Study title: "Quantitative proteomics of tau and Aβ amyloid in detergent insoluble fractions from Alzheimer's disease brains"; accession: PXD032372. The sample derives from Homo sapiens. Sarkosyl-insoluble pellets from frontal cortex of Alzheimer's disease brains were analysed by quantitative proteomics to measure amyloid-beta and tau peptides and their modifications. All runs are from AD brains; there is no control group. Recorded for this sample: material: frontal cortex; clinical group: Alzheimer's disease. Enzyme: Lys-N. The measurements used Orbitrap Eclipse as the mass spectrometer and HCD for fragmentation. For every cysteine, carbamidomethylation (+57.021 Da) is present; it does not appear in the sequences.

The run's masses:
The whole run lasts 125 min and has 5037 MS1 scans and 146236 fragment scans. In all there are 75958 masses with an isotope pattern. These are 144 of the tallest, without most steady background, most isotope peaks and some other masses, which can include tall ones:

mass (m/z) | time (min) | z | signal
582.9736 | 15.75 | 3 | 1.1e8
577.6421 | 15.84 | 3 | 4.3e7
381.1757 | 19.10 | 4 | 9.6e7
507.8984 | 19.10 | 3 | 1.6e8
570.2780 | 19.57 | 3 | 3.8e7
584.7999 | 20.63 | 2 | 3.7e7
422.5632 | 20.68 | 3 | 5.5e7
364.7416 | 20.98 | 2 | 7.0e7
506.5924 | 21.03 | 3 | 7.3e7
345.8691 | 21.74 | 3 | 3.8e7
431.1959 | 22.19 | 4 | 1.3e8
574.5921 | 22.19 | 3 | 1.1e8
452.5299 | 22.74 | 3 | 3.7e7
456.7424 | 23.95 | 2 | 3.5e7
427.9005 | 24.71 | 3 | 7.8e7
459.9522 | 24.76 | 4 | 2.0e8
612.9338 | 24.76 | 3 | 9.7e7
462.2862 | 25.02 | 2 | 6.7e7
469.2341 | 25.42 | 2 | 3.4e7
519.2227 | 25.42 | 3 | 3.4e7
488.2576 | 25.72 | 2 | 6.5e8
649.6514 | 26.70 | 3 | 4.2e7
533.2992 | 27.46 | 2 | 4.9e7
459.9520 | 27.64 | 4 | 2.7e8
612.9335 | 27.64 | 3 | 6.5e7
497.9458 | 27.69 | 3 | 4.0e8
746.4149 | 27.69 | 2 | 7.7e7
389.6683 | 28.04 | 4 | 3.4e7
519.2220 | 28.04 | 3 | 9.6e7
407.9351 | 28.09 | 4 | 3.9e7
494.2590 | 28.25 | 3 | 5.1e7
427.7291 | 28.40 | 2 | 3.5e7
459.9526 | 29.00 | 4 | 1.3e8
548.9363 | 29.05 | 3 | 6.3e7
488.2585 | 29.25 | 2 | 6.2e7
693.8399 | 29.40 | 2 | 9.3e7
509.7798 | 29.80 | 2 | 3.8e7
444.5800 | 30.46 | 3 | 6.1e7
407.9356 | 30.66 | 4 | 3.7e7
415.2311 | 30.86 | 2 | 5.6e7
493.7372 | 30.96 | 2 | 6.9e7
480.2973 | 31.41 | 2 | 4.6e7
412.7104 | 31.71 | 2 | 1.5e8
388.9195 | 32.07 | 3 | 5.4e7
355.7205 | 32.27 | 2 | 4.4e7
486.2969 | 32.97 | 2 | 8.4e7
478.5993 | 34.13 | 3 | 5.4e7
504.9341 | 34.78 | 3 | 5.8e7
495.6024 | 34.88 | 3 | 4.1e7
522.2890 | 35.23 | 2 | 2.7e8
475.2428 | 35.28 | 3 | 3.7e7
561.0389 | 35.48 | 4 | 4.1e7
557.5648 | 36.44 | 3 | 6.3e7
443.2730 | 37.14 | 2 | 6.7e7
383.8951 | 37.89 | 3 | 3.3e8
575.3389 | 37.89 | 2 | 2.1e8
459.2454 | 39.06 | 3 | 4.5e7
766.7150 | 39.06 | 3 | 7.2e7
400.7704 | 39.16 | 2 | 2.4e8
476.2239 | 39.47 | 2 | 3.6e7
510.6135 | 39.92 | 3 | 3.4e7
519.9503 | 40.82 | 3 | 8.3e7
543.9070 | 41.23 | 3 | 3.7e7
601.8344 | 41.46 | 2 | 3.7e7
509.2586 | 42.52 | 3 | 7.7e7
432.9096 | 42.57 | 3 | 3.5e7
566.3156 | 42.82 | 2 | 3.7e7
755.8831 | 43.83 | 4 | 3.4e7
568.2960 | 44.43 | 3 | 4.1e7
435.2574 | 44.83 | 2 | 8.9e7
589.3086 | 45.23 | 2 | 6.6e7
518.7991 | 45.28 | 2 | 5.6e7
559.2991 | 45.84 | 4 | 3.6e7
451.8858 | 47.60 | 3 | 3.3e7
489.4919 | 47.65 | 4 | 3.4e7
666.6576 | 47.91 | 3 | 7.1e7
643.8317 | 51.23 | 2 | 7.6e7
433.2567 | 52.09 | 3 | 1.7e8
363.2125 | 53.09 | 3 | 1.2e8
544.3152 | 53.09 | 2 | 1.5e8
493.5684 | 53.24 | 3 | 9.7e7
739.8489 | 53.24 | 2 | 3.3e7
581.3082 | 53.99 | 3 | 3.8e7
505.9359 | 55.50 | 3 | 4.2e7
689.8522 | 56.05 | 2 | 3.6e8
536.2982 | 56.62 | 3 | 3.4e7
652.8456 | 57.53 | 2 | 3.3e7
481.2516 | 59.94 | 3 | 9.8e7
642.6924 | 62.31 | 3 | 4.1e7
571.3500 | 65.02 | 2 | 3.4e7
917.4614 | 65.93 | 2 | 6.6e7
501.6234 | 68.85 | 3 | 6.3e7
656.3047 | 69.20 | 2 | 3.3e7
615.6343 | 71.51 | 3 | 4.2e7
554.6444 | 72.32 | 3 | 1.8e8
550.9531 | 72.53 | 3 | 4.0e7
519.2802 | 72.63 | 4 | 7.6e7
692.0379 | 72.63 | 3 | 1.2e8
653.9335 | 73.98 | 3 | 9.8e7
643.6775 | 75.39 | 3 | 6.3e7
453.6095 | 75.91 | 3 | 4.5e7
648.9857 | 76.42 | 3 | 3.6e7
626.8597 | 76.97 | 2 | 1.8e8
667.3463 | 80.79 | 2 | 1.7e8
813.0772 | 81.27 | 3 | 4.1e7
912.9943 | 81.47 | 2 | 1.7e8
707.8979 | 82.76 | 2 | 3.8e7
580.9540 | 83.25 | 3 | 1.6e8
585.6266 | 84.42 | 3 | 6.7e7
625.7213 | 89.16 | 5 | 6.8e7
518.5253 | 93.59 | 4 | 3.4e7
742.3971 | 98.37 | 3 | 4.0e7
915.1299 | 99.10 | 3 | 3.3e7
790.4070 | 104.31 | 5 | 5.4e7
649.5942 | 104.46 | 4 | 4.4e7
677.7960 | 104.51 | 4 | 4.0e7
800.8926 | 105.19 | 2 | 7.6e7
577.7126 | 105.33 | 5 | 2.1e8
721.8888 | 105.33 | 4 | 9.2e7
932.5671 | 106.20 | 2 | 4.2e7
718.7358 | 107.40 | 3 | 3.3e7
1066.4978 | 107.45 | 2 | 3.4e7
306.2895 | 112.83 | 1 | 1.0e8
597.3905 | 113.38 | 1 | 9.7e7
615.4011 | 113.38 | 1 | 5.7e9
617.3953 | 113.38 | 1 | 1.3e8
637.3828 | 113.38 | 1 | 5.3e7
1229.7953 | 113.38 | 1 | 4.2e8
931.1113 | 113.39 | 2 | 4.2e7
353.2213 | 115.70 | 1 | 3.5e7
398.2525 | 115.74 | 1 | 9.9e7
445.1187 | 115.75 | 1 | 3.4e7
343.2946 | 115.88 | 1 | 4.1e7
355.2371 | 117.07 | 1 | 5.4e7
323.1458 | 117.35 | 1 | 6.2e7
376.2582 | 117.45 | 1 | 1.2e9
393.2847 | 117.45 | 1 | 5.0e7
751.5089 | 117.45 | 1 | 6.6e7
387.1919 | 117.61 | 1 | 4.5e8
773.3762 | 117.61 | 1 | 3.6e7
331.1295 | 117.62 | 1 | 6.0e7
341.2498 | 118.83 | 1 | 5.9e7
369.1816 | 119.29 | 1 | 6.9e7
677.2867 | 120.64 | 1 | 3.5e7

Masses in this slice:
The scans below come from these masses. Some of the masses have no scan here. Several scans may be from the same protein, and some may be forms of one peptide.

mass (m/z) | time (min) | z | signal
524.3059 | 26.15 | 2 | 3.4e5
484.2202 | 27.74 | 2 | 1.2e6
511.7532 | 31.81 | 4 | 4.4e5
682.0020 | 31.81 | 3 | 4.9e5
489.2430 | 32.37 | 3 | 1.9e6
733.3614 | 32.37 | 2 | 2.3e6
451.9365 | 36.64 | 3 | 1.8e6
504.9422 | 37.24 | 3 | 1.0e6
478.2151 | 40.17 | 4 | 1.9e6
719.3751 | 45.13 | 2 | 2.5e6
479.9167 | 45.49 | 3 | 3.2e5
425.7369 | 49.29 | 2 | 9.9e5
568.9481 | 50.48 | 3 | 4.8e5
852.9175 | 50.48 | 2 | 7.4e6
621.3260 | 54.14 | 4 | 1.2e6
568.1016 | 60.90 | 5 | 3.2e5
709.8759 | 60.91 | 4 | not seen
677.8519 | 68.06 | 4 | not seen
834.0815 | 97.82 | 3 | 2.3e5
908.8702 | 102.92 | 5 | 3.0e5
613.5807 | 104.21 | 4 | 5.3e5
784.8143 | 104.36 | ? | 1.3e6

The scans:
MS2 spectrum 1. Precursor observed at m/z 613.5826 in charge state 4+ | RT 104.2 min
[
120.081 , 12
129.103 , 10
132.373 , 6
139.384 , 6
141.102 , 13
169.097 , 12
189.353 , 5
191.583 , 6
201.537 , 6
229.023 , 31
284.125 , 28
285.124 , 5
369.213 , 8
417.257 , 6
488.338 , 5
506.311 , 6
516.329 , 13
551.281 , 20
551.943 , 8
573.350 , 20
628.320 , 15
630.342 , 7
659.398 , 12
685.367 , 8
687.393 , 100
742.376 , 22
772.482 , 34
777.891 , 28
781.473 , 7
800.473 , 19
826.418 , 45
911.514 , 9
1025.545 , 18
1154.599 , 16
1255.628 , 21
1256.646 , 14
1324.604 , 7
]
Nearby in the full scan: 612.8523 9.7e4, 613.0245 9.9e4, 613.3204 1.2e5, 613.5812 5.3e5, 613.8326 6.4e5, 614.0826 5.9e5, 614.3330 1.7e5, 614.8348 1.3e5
Identified fragments: y4 (506.311), y6 (781.473), y8 (1025.545), y9 (1154.599), y10 (1255.628), y10²⁺ (628.320), y12²⁺ (742.376), y13²⁺ (777.891), y14²⁺ (826.418), y14³⁺ (551.281), b3 (417.257), b4 (516.329), b5 (573.350), b6 (687.393), b7 (800.473), a4 (488.338), a6 (659.398), a7 (772.482), internal PA-CO (141.102), internal PA (169.097), internal PAD (284.125), imm F (120.081)
Call: RLFVGNLPADITEDEFKRLFA, 0.99
Protein: Splicing factor, proline- and glutamine-rich (SFPQ, P23246)

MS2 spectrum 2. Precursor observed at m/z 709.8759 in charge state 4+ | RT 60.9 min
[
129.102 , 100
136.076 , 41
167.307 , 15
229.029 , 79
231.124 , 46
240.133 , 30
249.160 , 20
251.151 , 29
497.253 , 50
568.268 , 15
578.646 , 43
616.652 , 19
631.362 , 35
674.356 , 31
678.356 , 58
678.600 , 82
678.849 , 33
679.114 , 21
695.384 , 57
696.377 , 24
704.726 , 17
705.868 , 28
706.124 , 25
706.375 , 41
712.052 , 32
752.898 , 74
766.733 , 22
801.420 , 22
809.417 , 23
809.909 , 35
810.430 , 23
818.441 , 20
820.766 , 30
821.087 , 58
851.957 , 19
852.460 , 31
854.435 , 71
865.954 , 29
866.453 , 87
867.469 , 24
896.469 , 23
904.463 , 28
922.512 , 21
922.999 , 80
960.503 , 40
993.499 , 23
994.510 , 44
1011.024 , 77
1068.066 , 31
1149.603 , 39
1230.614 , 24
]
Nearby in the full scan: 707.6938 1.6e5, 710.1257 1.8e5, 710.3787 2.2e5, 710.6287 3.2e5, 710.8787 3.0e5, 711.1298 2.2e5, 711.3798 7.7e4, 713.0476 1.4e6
Identified fragments: y6 (809.417), y8 (993.499), y8²⁺ (497.253), y14²⁺ (818.441), y15²⁺ (896.469), b15²⁺ (865.954), b16²⁺ (922.512), y1-H2O (129.102), y14-NH3²⁺ (809.909), imm Y (136.076)
Call: KSRSEQLTDRSEISLLPSDIDRYK, 0.60
Protein: Glycerol-3-phosphate dehydrogenase, mitochondrial (GPD2, P43304), if the peptide is right

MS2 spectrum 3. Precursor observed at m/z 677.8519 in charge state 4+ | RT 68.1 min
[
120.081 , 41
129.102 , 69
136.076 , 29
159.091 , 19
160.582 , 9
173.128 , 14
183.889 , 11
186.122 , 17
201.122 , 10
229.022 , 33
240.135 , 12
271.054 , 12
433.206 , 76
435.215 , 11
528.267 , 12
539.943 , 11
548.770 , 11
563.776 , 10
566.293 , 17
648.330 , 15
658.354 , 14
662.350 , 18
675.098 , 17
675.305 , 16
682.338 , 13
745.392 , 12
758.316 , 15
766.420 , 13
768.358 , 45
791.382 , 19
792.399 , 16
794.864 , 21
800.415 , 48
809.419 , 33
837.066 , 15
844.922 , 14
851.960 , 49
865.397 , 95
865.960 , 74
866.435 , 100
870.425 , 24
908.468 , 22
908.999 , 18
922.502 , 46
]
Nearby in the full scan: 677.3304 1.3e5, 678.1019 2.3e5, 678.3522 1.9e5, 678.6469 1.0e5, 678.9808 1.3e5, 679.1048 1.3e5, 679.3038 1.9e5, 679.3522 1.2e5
Identified fragments: y4 (566.293), y6 (768.358), y7 (865.397), y7²⁺ (433.206), b14²⁺ (809.419), b14³⁺ (539.943), b15²⁺ (865.960), b16²⁺ (922.502), y13-H2O²⁺ (745.392), b14-H2O²⁺ (800.415), imm Y (136.076)
Call: KSRSEQLTDRSEISLLPSDIDRY, 0.60
Protein: Glycerol-3-phosphate dehydrogenase, mitochondrial (GPD2, P43304), if the peptide is right

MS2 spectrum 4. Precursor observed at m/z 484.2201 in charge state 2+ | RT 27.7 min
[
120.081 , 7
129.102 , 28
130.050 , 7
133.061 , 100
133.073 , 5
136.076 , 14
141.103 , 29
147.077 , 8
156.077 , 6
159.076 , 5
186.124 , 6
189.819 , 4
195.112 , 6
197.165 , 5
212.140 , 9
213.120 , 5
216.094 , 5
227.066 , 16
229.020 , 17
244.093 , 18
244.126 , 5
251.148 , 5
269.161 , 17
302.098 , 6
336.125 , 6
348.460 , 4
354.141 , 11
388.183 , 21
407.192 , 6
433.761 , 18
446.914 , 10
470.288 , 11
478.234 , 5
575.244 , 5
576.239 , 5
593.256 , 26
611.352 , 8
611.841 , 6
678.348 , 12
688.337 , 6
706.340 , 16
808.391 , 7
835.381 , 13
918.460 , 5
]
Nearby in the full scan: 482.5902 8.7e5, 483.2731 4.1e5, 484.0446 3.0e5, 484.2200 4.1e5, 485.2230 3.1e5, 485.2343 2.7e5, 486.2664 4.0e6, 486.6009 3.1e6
Identified fragments: y1 (133.061), b3 (407.192), b4 (478.234), b5 (593.256), b6 (706.340), b7 (835.381), y2-H2O (244.093), b5-H2O (575.244), a6 (678.348), internal DAD (302.098), imm Y (136.076)
Call: KYDADLEN, 0.95
Protein: Transgelin-3 (TAGLN3, Q9UI15)

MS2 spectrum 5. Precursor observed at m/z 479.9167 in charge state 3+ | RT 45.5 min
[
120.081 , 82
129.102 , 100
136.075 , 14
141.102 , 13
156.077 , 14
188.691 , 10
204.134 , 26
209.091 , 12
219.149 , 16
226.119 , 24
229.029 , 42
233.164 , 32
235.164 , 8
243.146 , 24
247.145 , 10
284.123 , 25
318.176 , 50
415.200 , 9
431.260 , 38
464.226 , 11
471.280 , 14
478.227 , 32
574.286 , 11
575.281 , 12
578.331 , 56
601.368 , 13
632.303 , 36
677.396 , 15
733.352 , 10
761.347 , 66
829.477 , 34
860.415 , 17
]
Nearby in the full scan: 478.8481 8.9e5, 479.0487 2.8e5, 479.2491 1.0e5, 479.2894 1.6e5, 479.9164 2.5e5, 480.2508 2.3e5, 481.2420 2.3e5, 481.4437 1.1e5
Identified fragments: y2 (204.134), y3 (318.176), y4 (431.260), y5 (578.331), y6 (677.396), b4 (478.227), b5 (575.281), b6 (632.303), b7 (761.347), b8 (860.415), a7 (733.352), internal VF-CO (219.149), internal NK (243.146), internal VF (247.145), internal GEP (284.123), imm F (120.081), imm Y (136.075)
Call: KYGEPGEVFINKG, 0.99
Protein: Splicing factor, proline- and glutamine-rich (SFPQ, P23246)

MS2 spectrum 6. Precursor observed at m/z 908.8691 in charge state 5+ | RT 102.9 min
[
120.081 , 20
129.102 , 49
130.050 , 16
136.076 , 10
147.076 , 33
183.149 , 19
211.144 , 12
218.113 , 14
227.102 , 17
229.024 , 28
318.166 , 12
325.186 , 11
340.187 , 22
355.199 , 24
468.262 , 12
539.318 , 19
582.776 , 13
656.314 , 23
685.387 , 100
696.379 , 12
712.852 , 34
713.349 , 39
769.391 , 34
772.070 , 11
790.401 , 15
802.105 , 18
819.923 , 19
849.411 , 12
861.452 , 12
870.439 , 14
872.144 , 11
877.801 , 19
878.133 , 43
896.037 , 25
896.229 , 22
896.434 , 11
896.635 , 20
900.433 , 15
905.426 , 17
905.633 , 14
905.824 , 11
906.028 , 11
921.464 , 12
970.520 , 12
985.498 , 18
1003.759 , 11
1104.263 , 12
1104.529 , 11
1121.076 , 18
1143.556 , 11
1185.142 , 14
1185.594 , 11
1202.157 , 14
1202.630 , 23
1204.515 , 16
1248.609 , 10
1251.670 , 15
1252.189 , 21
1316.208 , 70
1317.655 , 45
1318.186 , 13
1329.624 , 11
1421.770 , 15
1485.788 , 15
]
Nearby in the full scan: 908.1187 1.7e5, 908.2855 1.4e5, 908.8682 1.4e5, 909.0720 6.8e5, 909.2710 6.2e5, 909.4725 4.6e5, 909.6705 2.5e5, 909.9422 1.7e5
Identified fragments: y1 (147.076), y2 (218.113), y6 (685.387), y9 (970.520), y12 (1329.624), b10²⁺ (582.776), b11²⁺ (656.314), b12²⁺ (712.852), b13²⁺ (769.391), b14²⁺ (819.923), b15²⁺ (870.439), b21²⁺ (1202.157), b22²⁺ (1251.670), b23²⁺ (1316.208), b23³⁺ (877.801), b26²⁺ (1485.788), y1-NH3 (130.050), y13-NH3²⁺ (713.349), internal PL-CO (183.149), internal PL (211.144), internal EP (227.102), internal EPL (340.187), internal PEK (355.199), internal PEKLA (539.318), imm F (120.081), b23³⁺ iso1 (878.133)
Call: KAFERCSEGVFLLTTTPRPVIVEPLEQLDDEDGLPEKLAQ, 0.90
Protein: Splicing factor, proline- and glutamine-rich (SFPQ, P23246)

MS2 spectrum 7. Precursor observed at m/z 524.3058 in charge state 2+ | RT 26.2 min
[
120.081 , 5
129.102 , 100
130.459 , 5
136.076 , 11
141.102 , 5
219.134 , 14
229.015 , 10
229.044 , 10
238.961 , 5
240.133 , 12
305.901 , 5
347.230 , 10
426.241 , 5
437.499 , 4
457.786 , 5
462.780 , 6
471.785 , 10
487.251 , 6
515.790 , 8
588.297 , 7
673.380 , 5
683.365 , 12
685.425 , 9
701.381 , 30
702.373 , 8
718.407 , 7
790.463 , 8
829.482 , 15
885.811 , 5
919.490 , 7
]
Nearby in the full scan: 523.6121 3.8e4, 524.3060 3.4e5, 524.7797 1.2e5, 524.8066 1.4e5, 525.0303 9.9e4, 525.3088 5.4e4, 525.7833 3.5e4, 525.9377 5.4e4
Identified fragments: y2 (219.134), y3 (347.230), y8 (790.463), b5 (487.251), b6 (588.297), b7 (701.381), b8 (829.482), b9²⁺ (471.785), b2-H2O (240.133), b7-H2O (683.365), b9-H2O²⁺ (462.780), parent-NH3²⁺ (515.790)
Call: KETGATIKLS, 0.99
Protein: RNA-binding protein Nova-1 (NOVA1, P51513) (or a close relative)

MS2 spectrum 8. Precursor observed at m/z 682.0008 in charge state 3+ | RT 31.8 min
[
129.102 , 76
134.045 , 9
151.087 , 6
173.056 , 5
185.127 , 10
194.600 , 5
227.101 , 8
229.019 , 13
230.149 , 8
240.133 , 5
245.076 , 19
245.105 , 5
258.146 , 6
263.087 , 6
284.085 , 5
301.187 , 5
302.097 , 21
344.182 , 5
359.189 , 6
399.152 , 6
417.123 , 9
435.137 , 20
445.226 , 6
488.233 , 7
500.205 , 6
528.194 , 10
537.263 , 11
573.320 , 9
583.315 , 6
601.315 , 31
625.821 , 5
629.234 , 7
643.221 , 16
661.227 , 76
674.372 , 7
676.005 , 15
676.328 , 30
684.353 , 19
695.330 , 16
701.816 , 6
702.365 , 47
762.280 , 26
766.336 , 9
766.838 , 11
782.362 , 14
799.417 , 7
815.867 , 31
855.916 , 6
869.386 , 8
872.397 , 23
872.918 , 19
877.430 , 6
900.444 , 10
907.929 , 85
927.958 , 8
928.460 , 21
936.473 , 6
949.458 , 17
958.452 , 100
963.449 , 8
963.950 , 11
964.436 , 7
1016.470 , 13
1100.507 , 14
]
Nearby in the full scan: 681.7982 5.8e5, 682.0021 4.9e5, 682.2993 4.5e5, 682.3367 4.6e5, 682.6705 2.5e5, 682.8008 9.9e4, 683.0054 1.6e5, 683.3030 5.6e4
Identified fragments: y5 (537.263), y7 (695.330), y8 (782.362), y9 (869.386), y10 (1016.470), y13²⁺ (701.816), y14²⁺ (766.336), y15²⁺ (815.867), y17²⁺ (907.929), y18²⁺ (958.452), b2 (230.149), b3 (301.187), y18-H2O²⁺ (949.458), parent-H2O³⁺ (676.005), parent-NH3³⁺ (676.328), y14²⁺ iso1 (766.838)
Call: KTALVERDDFSSGTSSRST, 0.99
Protein: Glycerol-3-phosphate dehydrogenase, mitochondrial (GPD2, P43304)
Probably mixed in: KETEITPEDGED (2+, m/z 681.80): y1 (134.045), b2 (258.146), y2 (263.087), b3 (359.189), y4 (435.137), b4 (488.233), b5 (601.315), y6 (661.227), b6 (702.365), y7 (762.280), b7 (799.417), b8 (928.460), b10 (1100.507)

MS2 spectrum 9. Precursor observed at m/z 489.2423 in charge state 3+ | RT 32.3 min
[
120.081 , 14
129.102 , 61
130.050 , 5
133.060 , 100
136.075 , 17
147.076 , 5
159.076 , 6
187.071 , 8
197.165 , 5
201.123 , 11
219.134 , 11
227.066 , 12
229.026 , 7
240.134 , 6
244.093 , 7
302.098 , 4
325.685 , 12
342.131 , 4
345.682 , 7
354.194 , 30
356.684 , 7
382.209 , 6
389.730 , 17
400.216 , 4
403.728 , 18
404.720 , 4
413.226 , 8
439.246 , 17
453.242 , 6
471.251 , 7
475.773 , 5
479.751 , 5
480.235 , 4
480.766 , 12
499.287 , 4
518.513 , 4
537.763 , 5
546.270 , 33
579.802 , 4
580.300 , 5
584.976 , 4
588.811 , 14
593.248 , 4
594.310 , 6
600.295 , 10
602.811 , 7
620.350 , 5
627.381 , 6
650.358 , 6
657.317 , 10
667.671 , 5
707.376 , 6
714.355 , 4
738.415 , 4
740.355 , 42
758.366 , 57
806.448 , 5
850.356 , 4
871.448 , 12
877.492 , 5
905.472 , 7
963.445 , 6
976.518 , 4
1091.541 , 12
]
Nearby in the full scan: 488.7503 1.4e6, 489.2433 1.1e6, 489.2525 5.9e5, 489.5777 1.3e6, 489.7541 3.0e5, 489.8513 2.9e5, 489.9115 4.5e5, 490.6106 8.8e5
Relative to scan 4, this peptide measures about 498.28 Da heavier. Recurring here: scan 4's y1. Shifted by that mass: that scan's b3 to 905.472 (b7 here), b4 to 976.518 (b8 here), b5 to 1091.541 (b9 here).
Identified fragments: y1 (133.060), b4 (499.287), b5 (627.381), b7 (905.472), b7²⁺ (453.242), b8 (976.518), b9 (1091.541), b9²⁺ (546.270), b10²⁺ (602.811), y2-H2O (244.093), b8-H2O²⁺ (479.751), b9-NH3²⁺ (537.763), internal DAD (302.098), imm Y (136.075)
Call: KIEQKYDADLEN, 0.99
Protein: Transgelin-3 (TAGLN3, Q9UI15)

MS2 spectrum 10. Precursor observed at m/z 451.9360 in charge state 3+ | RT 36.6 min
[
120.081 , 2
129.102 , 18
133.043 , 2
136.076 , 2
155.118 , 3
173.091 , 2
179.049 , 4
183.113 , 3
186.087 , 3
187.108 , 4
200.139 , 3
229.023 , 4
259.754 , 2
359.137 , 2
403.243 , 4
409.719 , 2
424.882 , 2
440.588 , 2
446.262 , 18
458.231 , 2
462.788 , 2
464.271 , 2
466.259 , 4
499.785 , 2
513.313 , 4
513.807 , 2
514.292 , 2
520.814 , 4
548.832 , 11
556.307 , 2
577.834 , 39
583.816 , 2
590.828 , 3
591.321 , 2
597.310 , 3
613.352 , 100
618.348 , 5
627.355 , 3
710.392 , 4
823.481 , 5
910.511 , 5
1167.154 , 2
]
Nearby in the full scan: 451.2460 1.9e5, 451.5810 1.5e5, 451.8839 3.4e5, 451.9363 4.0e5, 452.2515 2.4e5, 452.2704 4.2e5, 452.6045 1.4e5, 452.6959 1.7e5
Identified fragments: y4 (458.231), y8²⁺ (464.271), y9²⁺ (520.814), y10²⁺ (577.834), y11²⁺ (613.352), b2 (200.139), b5 (514.292), y5-NH3 (597.310), y6-NH3 (710.392), y7-NH3 (823.481), y8-NH3 (910.511), b2-NH3 (183.113), parent-NH3³⁺ (446.262), internal AN (186.087)
Call: KANLSLLRRPGE, 0.99
Protein: Splicing factor, proline- and glutamine-rich (SFPQ, P23246)

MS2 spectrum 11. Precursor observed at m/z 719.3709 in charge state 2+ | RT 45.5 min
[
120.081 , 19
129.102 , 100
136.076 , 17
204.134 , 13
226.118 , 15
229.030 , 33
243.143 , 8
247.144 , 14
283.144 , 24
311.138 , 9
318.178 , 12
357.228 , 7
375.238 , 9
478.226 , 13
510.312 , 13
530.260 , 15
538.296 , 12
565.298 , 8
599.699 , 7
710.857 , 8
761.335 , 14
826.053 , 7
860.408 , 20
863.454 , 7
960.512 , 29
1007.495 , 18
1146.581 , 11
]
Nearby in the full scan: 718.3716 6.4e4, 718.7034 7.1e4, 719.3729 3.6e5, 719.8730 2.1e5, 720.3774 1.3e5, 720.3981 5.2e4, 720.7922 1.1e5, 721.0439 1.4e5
The same neutral mass as scan 5, in a different charge state and at about the same time. Shared peaks include scan 5's b4, b7, b8, y2 and y3.
Identified fragments: y2 (204.134), y3 (318.178), y8 (863.454), y9 (960.512), y11 (1146.581), b4 (478.226), b7 (761.335), b8 (860.408), b9 (1007.495), parent-NH3²⁺ (710.857), internal PGEVF (530.260), imm F (120.081), imm Y (136.076)
Call: KYGEPGEVFINKG, 0.99
Protein: Splicing factor, proline- and glutamine-rich (SFPQ, P23246)

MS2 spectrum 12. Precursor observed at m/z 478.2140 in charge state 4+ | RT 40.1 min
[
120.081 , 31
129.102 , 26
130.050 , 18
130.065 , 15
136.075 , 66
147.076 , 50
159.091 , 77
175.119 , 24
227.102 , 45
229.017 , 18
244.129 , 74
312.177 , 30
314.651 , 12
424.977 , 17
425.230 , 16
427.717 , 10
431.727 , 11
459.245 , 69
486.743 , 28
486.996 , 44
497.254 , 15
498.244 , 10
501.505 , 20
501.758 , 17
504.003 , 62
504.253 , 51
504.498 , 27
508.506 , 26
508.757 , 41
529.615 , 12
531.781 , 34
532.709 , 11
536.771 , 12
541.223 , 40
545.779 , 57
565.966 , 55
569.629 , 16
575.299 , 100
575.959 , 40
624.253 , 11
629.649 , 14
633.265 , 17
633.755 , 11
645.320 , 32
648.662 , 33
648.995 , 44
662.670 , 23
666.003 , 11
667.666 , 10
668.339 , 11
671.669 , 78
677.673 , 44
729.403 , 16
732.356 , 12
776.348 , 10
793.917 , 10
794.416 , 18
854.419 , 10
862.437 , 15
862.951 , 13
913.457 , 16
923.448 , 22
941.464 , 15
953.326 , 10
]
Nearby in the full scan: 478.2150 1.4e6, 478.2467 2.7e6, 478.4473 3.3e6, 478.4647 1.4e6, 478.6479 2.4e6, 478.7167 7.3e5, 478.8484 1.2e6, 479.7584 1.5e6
Identified fragments: y1 (175.119), y2 (312.177), y3 (459.245), y4 (645.320), y5 (732.356), y12²⁺ (776.348), b2 (244.129), b9²⁺ (541.223), b11²⁺ (633.265), y4-NH3²⁺ (314.651), b2-NH3 (227.102), b9-NH3²⁺ (532.709), b11-H2O²⁺ (624.253), imm F (120.081), imm Y (136.075), imm W (159.091)
Call: KDDGCYRGEPSWFHR, 0.99
Protein: Transgelin-3 (TAGLN3, Q9UI15)

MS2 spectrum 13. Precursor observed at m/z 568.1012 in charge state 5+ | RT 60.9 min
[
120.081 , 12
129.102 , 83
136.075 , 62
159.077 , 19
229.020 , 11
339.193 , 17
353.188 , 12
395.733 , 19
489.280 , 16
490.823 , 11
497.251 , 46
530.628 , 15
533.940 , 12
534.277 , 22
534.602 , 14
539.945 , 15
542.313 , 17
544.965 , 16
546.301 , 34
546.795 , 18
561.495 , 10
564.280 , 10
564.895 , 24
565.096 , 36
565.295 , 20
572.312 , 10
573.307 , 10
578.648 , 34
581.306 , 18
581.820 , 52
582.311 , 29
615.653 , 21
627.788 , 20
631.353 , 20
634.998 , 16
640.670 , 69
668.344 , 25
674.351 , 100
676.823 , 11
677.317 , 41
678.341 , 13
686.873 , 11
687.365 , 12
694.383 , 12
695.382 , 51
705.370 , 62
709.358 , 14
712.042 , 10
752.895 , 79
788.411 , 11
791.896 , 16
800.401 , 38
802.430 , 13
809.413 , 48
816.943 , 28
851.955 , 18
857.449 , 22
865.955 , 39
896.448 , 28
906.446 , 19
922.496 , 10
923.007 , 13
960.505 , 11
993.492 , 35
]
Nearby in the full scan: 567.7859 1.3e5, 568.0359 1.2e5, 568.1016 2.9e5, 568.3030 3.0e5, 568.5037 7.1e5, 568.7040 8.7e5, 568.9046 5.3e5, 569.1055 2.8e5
Identified fragments: y4 (581.306), y5 (694.383), y6 (809.413), y7 (896.448), y8 (993.492), y8²⁺ (497.251), b12²⁺ (709.358), b14³⁺ (539.945), b15²⁺ (865.955), b16²⁺ (922.496), y1-H2O (129.102), y4-NH3 (564.280), b14-H2O²⁺ (800.401), b15-NH3²⁺ (857.449), imm Y (136.075)
Call: KSRSEQLTDRSEISLLPSDIDRYK, 0.90
Protein: Glycerol-3-phosphate dehydrogenase, mitochondrial (GPD2, P43304)

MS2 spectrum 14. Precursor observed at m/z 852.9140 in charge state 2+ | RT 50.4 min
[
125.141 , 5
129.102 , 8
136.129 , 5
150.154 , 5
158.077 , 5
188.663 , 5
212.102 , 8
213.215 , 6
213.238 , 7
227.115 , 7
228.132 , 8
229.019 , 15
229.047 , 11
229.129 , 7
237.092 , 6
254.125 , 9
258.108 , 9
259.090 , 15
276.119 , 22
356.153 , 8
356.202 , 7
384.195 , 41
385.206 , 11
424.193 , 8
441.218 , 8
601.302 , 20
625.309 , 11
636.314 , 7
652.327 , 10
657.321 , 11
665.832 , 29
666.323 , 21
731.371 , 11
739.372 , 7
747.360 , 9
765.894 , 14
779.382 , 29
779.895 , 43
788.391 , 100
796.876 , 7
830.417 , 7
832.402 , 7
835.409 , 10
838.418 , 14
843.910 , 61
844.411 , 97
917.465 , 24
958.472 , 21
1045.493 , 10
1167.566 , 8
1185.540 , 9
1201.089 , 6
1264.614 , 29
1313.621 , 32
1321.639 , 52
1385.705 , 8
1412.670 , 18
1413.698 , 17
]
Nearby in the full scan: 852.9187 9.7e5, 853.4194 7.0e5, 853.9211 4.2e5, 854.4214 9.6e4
Identified fragments: y2 (276.119), y6 (747.360), y8 (917.465), y10 (1167.566), y11 (1264.614), y12 (1321.639), y13²⁺ (739.372), b3 (384.195), b4 (441.218), b6 (625.309), b9 (958.472), b10 (1045.493), b11²⁺ (601.302), b12²⁺ (665.832), b14²⁺ (779.382), y2-H2O (258.108), y2-NH3 (259.090), y12-H2O²⁺ (652.327), b4-NH3 (424.193), b12-NH3 (1313.621), b12-NH3²⁺ (657.321), b13-NH3 (1412.670), a3 (356.202), parent-H2O²⁺ (843.910), parent-NH3²⁺ (844.411), internal VQ (228.132)
Call: [Acetyl]-ANRGPSYGLSREVQE, 0.99
Protein: Transgelin-3 (TAGLN3, Q9UI15)

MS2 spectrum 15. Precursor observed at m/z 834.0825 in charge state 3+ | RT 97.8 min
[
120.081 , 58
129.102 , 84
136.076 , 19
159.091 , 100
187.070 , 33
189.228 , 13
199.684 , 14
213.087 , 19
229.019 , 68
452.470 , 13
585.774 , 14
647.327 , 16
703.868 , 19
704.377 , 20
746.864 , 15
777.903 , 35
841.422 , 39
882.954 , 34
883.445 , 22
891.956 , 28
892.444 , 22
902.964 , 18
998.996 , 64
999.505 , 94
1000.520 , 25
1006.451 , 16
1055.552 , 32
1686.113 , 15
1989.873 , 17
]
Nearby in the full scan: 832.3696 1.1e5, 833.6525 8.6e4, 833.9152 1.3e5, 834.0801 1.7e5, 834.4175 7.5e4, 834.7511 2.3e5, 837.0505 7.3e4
Identified fragments: b12²⁺ (647.327), b13²⁺ (703.868), b15²⁺ (841.422), b16²⁺ (891.956), b18²⁺ (998.996), b19²⁺ (1055.552), y2-H2O (187.070), b16-H2O²⁺ (882.954), b16-NH3²⁺ (883.445), imm F (120.081), imm Y (136.076), imm W (159.091), b18²⁺ iso1 (999.505)
Call: KAAETYGVRTTDIFQTVDLWEG, 0.90
Protein: Transgelin-3 (TAGLN3, Q9UI15)

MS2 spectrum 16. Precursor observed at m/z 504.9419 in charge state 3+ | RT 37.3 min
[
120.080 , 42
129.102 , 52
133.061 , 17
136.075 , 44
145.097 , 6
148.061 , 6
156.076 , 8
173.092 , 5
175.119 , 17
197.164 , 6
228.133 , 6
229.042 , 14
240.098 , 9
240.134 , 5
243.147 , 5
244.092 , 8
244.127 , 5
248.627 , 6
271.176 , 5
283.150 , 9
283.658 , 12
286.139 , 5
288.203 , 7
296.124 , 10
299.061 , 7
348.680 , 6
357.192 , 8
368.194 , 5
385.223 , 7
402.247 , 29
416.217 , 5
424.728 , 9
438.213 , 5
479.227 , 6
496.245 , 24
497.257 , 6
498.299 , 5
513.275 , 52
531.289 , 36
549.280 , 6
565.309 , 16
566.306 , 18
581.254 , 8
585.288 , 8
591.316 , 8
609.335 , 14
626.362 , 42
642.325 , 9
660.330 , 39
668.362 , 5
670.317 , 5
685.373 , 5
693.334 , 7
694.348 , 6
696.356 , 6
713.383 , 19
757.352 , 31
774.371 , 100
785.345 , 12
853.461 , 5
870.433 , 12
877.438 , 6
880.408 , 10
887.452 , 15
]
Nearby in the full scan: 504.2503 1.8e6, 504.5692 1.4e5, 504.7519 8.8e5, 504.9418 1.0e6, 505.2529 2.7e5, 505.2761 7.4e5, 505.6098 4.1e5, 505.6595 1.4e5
Identified fragments: y1 (175.119), y2 (288.203), y3 (402.247), y4 (531.289), y5 (660.330), y6 (774.371), y7 (887.452), b3 (385.223), b4 (513.275), b5 (626.362), y2-NH3 (271.176), y5-H2O (642.325), y6-NH3 (757.352), y7-NH3 (870.433), b2-NH3 (240.134), b2-H2O²⁺ (120.080), b3-NH3 (368.194), b4-NH3 (496.245), b4-NH3²⁺ (248.627), b5-NH3 (609.335), internal LN (228.133), internal NE (244.092)
Call: KQQQLLNEENLR, 0.99
Protein: ATPase family AAA domain-containing protein 3A (ATAD3A, Q9NVI7) (or a close relative)

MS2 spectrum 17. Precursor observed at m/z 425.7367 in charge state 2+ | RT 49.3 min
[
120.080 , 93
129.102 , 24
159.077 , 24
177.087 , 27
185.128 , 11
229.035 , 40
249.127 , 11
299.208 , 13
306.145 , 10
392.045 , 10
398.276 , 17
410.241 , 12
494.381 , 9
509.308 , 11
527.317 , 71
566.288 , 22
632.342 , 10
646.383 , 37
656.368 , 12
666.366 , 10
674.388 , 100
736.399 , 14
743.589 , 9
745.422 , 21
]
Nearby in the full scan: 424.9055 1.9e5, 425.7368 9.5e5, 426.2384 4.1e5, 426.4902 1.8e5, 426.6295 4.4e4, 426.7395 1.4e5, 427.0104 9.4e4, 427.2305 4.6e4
Identified fragments: y2 (177.087), b3 (299.208), b4 (398.276), b5 (527.317), b6 (674.388), b7 (745.422), y2-H2O (159.077), y3-H2O (306.145), b5-H2O (509.308), imm F (120.080)
Call: KGIVEFAS, 0.99
Protein: Splicing factor, proline- and glutamine-rich (SFPQ, P23246)

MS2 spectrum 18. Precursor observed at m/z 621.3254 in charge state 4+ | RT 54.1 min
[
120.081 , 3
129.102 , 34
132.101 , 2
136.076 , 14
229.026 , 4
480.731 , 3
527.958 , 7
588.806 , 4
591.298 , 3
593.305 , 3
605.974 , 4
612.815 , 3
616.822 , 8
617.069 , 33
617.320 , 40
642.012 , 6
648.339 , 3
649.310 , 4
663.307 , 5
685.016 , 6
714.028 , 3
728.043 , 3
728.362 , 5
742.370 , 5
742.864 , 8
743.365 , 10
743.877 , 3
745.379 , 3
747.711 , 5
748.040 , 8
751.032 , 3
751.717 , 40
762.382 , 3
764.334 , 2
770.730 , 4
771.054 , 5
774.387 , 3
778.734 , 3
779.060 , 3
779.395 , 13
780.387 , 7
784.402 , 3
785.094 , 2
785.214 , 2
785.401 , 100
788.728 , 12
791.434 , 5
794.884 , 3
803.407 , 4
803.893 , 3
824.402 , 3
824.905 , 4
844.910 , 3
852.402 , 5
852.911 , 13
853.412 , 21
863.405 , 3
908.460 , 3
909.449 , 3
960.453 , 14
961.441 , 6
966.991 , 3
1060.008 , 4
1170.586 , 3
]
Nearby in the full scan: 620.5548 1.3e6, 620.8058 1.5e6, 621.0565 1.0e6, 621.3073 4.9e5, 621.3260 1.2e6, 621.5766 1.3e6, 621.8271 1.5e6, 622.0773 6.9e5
Identified fragments: y1 (132.101), y6 (649.310), y7 (764.334), y8 (863.405), y9 (960.453), y9²⁺ (480.731), y11 (1170.586), y14²⁺ (791.434), y14³⁺ (527.958), y17³⁺ (642.012), y18³⁺ (685.016), y19³⁺ (728.043), y20³⁺ (751.717), y21³⁺ (785.401), b21³⁺ (784.402), b11-NH3²⁺ (648.339), parent-H2O⁴⁺ (616.822), parent-NH3⁴⁺ (617.069), parent-NH3⁴⁺ iso1 (617.320)
Call: KTAEENLDRRVPIPVDRSCGGL, 0.99
Protein: Glycerol-3-phosphate dehydrogenase, mitochondrial (GPD2, P43304)

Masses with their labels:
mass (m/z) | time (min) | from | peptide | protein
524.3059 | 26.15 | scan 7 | KETGATIKLS | NOVA1 (or a close relative)
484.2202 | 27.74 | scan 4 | KYDADLEN | TAGLN3
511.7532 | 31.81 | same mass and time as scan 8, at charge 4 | KTALVERDDFSSGTSSRST | GPD2
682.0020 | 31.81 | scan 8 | KTALVERDDFSSGTSSRST | GPD2
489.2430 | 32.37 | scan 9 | KIEQKYDADLEN | TAGLN3
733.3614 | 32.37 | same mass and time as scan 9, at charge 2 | KIEQKYDADLEN | TAGLN3
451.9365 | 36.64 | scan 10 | KANLSLLRRPGE | SFPQ
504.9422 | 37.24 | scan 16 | KQQQLLNEENLR | ATAD3A (or a close relative)
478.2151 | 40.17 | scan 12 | KDDGCYRGEPSWFHR | TAGLN3
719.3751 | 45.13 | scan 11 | KYGEPGEVFINKG | SFPQ
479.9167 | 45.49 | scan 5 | KYGEPGEVFINKG | SFPQ
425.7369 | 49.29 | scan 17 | KGIVEFAS | SFPQ
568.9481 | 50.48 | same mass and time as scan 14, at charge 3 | [Acetyl]-ANRGPSYGLSREVQE | TAGLN3
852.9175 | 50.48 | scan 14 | [Acetyl]-ANRGPSYGLSREVQE | TAGLN3
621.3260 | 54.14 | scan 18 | KTAEENLDRRVPIPVDRSCGGL | GPD2
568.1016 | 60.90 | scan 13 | KSRSEQLTDRSEISLLPSDIDRYK | GPD2
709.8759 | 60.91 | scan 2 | KSRSEQLTDRSEISLLPSDIDRYK (uncertain) | GPD2, if the peptide is right
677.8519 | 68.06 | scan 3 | KSRSEQLTDRSEISLLPSDIDRY (uncertain) | GPD2, if the peptide is right
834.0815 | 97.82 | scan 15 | KAAETYGVRTTDIFQTVDLWEG | TAGLN3
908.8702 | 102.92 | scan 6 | KAFERCSEGVFLLTTTPRPVIVEPLEQLDDEDGLPEKLAQ | SFPQ
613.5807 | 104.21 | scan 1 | RLFVGNLPADITEDEFKRLFA | SFPQ
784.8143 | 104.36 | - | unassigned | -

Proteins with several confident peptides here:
- Scans 1, 5, 6, 10, 11 and 17: 5 peptides of Splicing factor, proline- and glutamine-rich (SFPQ, P23246). These scans cover residues 279-290, 298-331, 413-420 and 426-465 of its 707 residues.
- Scans 4, 9, 12, 14 and 15: 5 peptides of Transgelin-3 (TAGLN3, Q9UI15). These scans cover residues 2-28, 98-119 and 139-153 of its 199 residues.
- Scans 8, 13 and 18: 3 peptides of Glycerol-3-phosphate dehydrogenase, mitochondrial (GPD2, P43304). These scans cover residues 94-112, 606-629 and 706-727 of its 727 residues. Scans 2 and 3 may belong here too.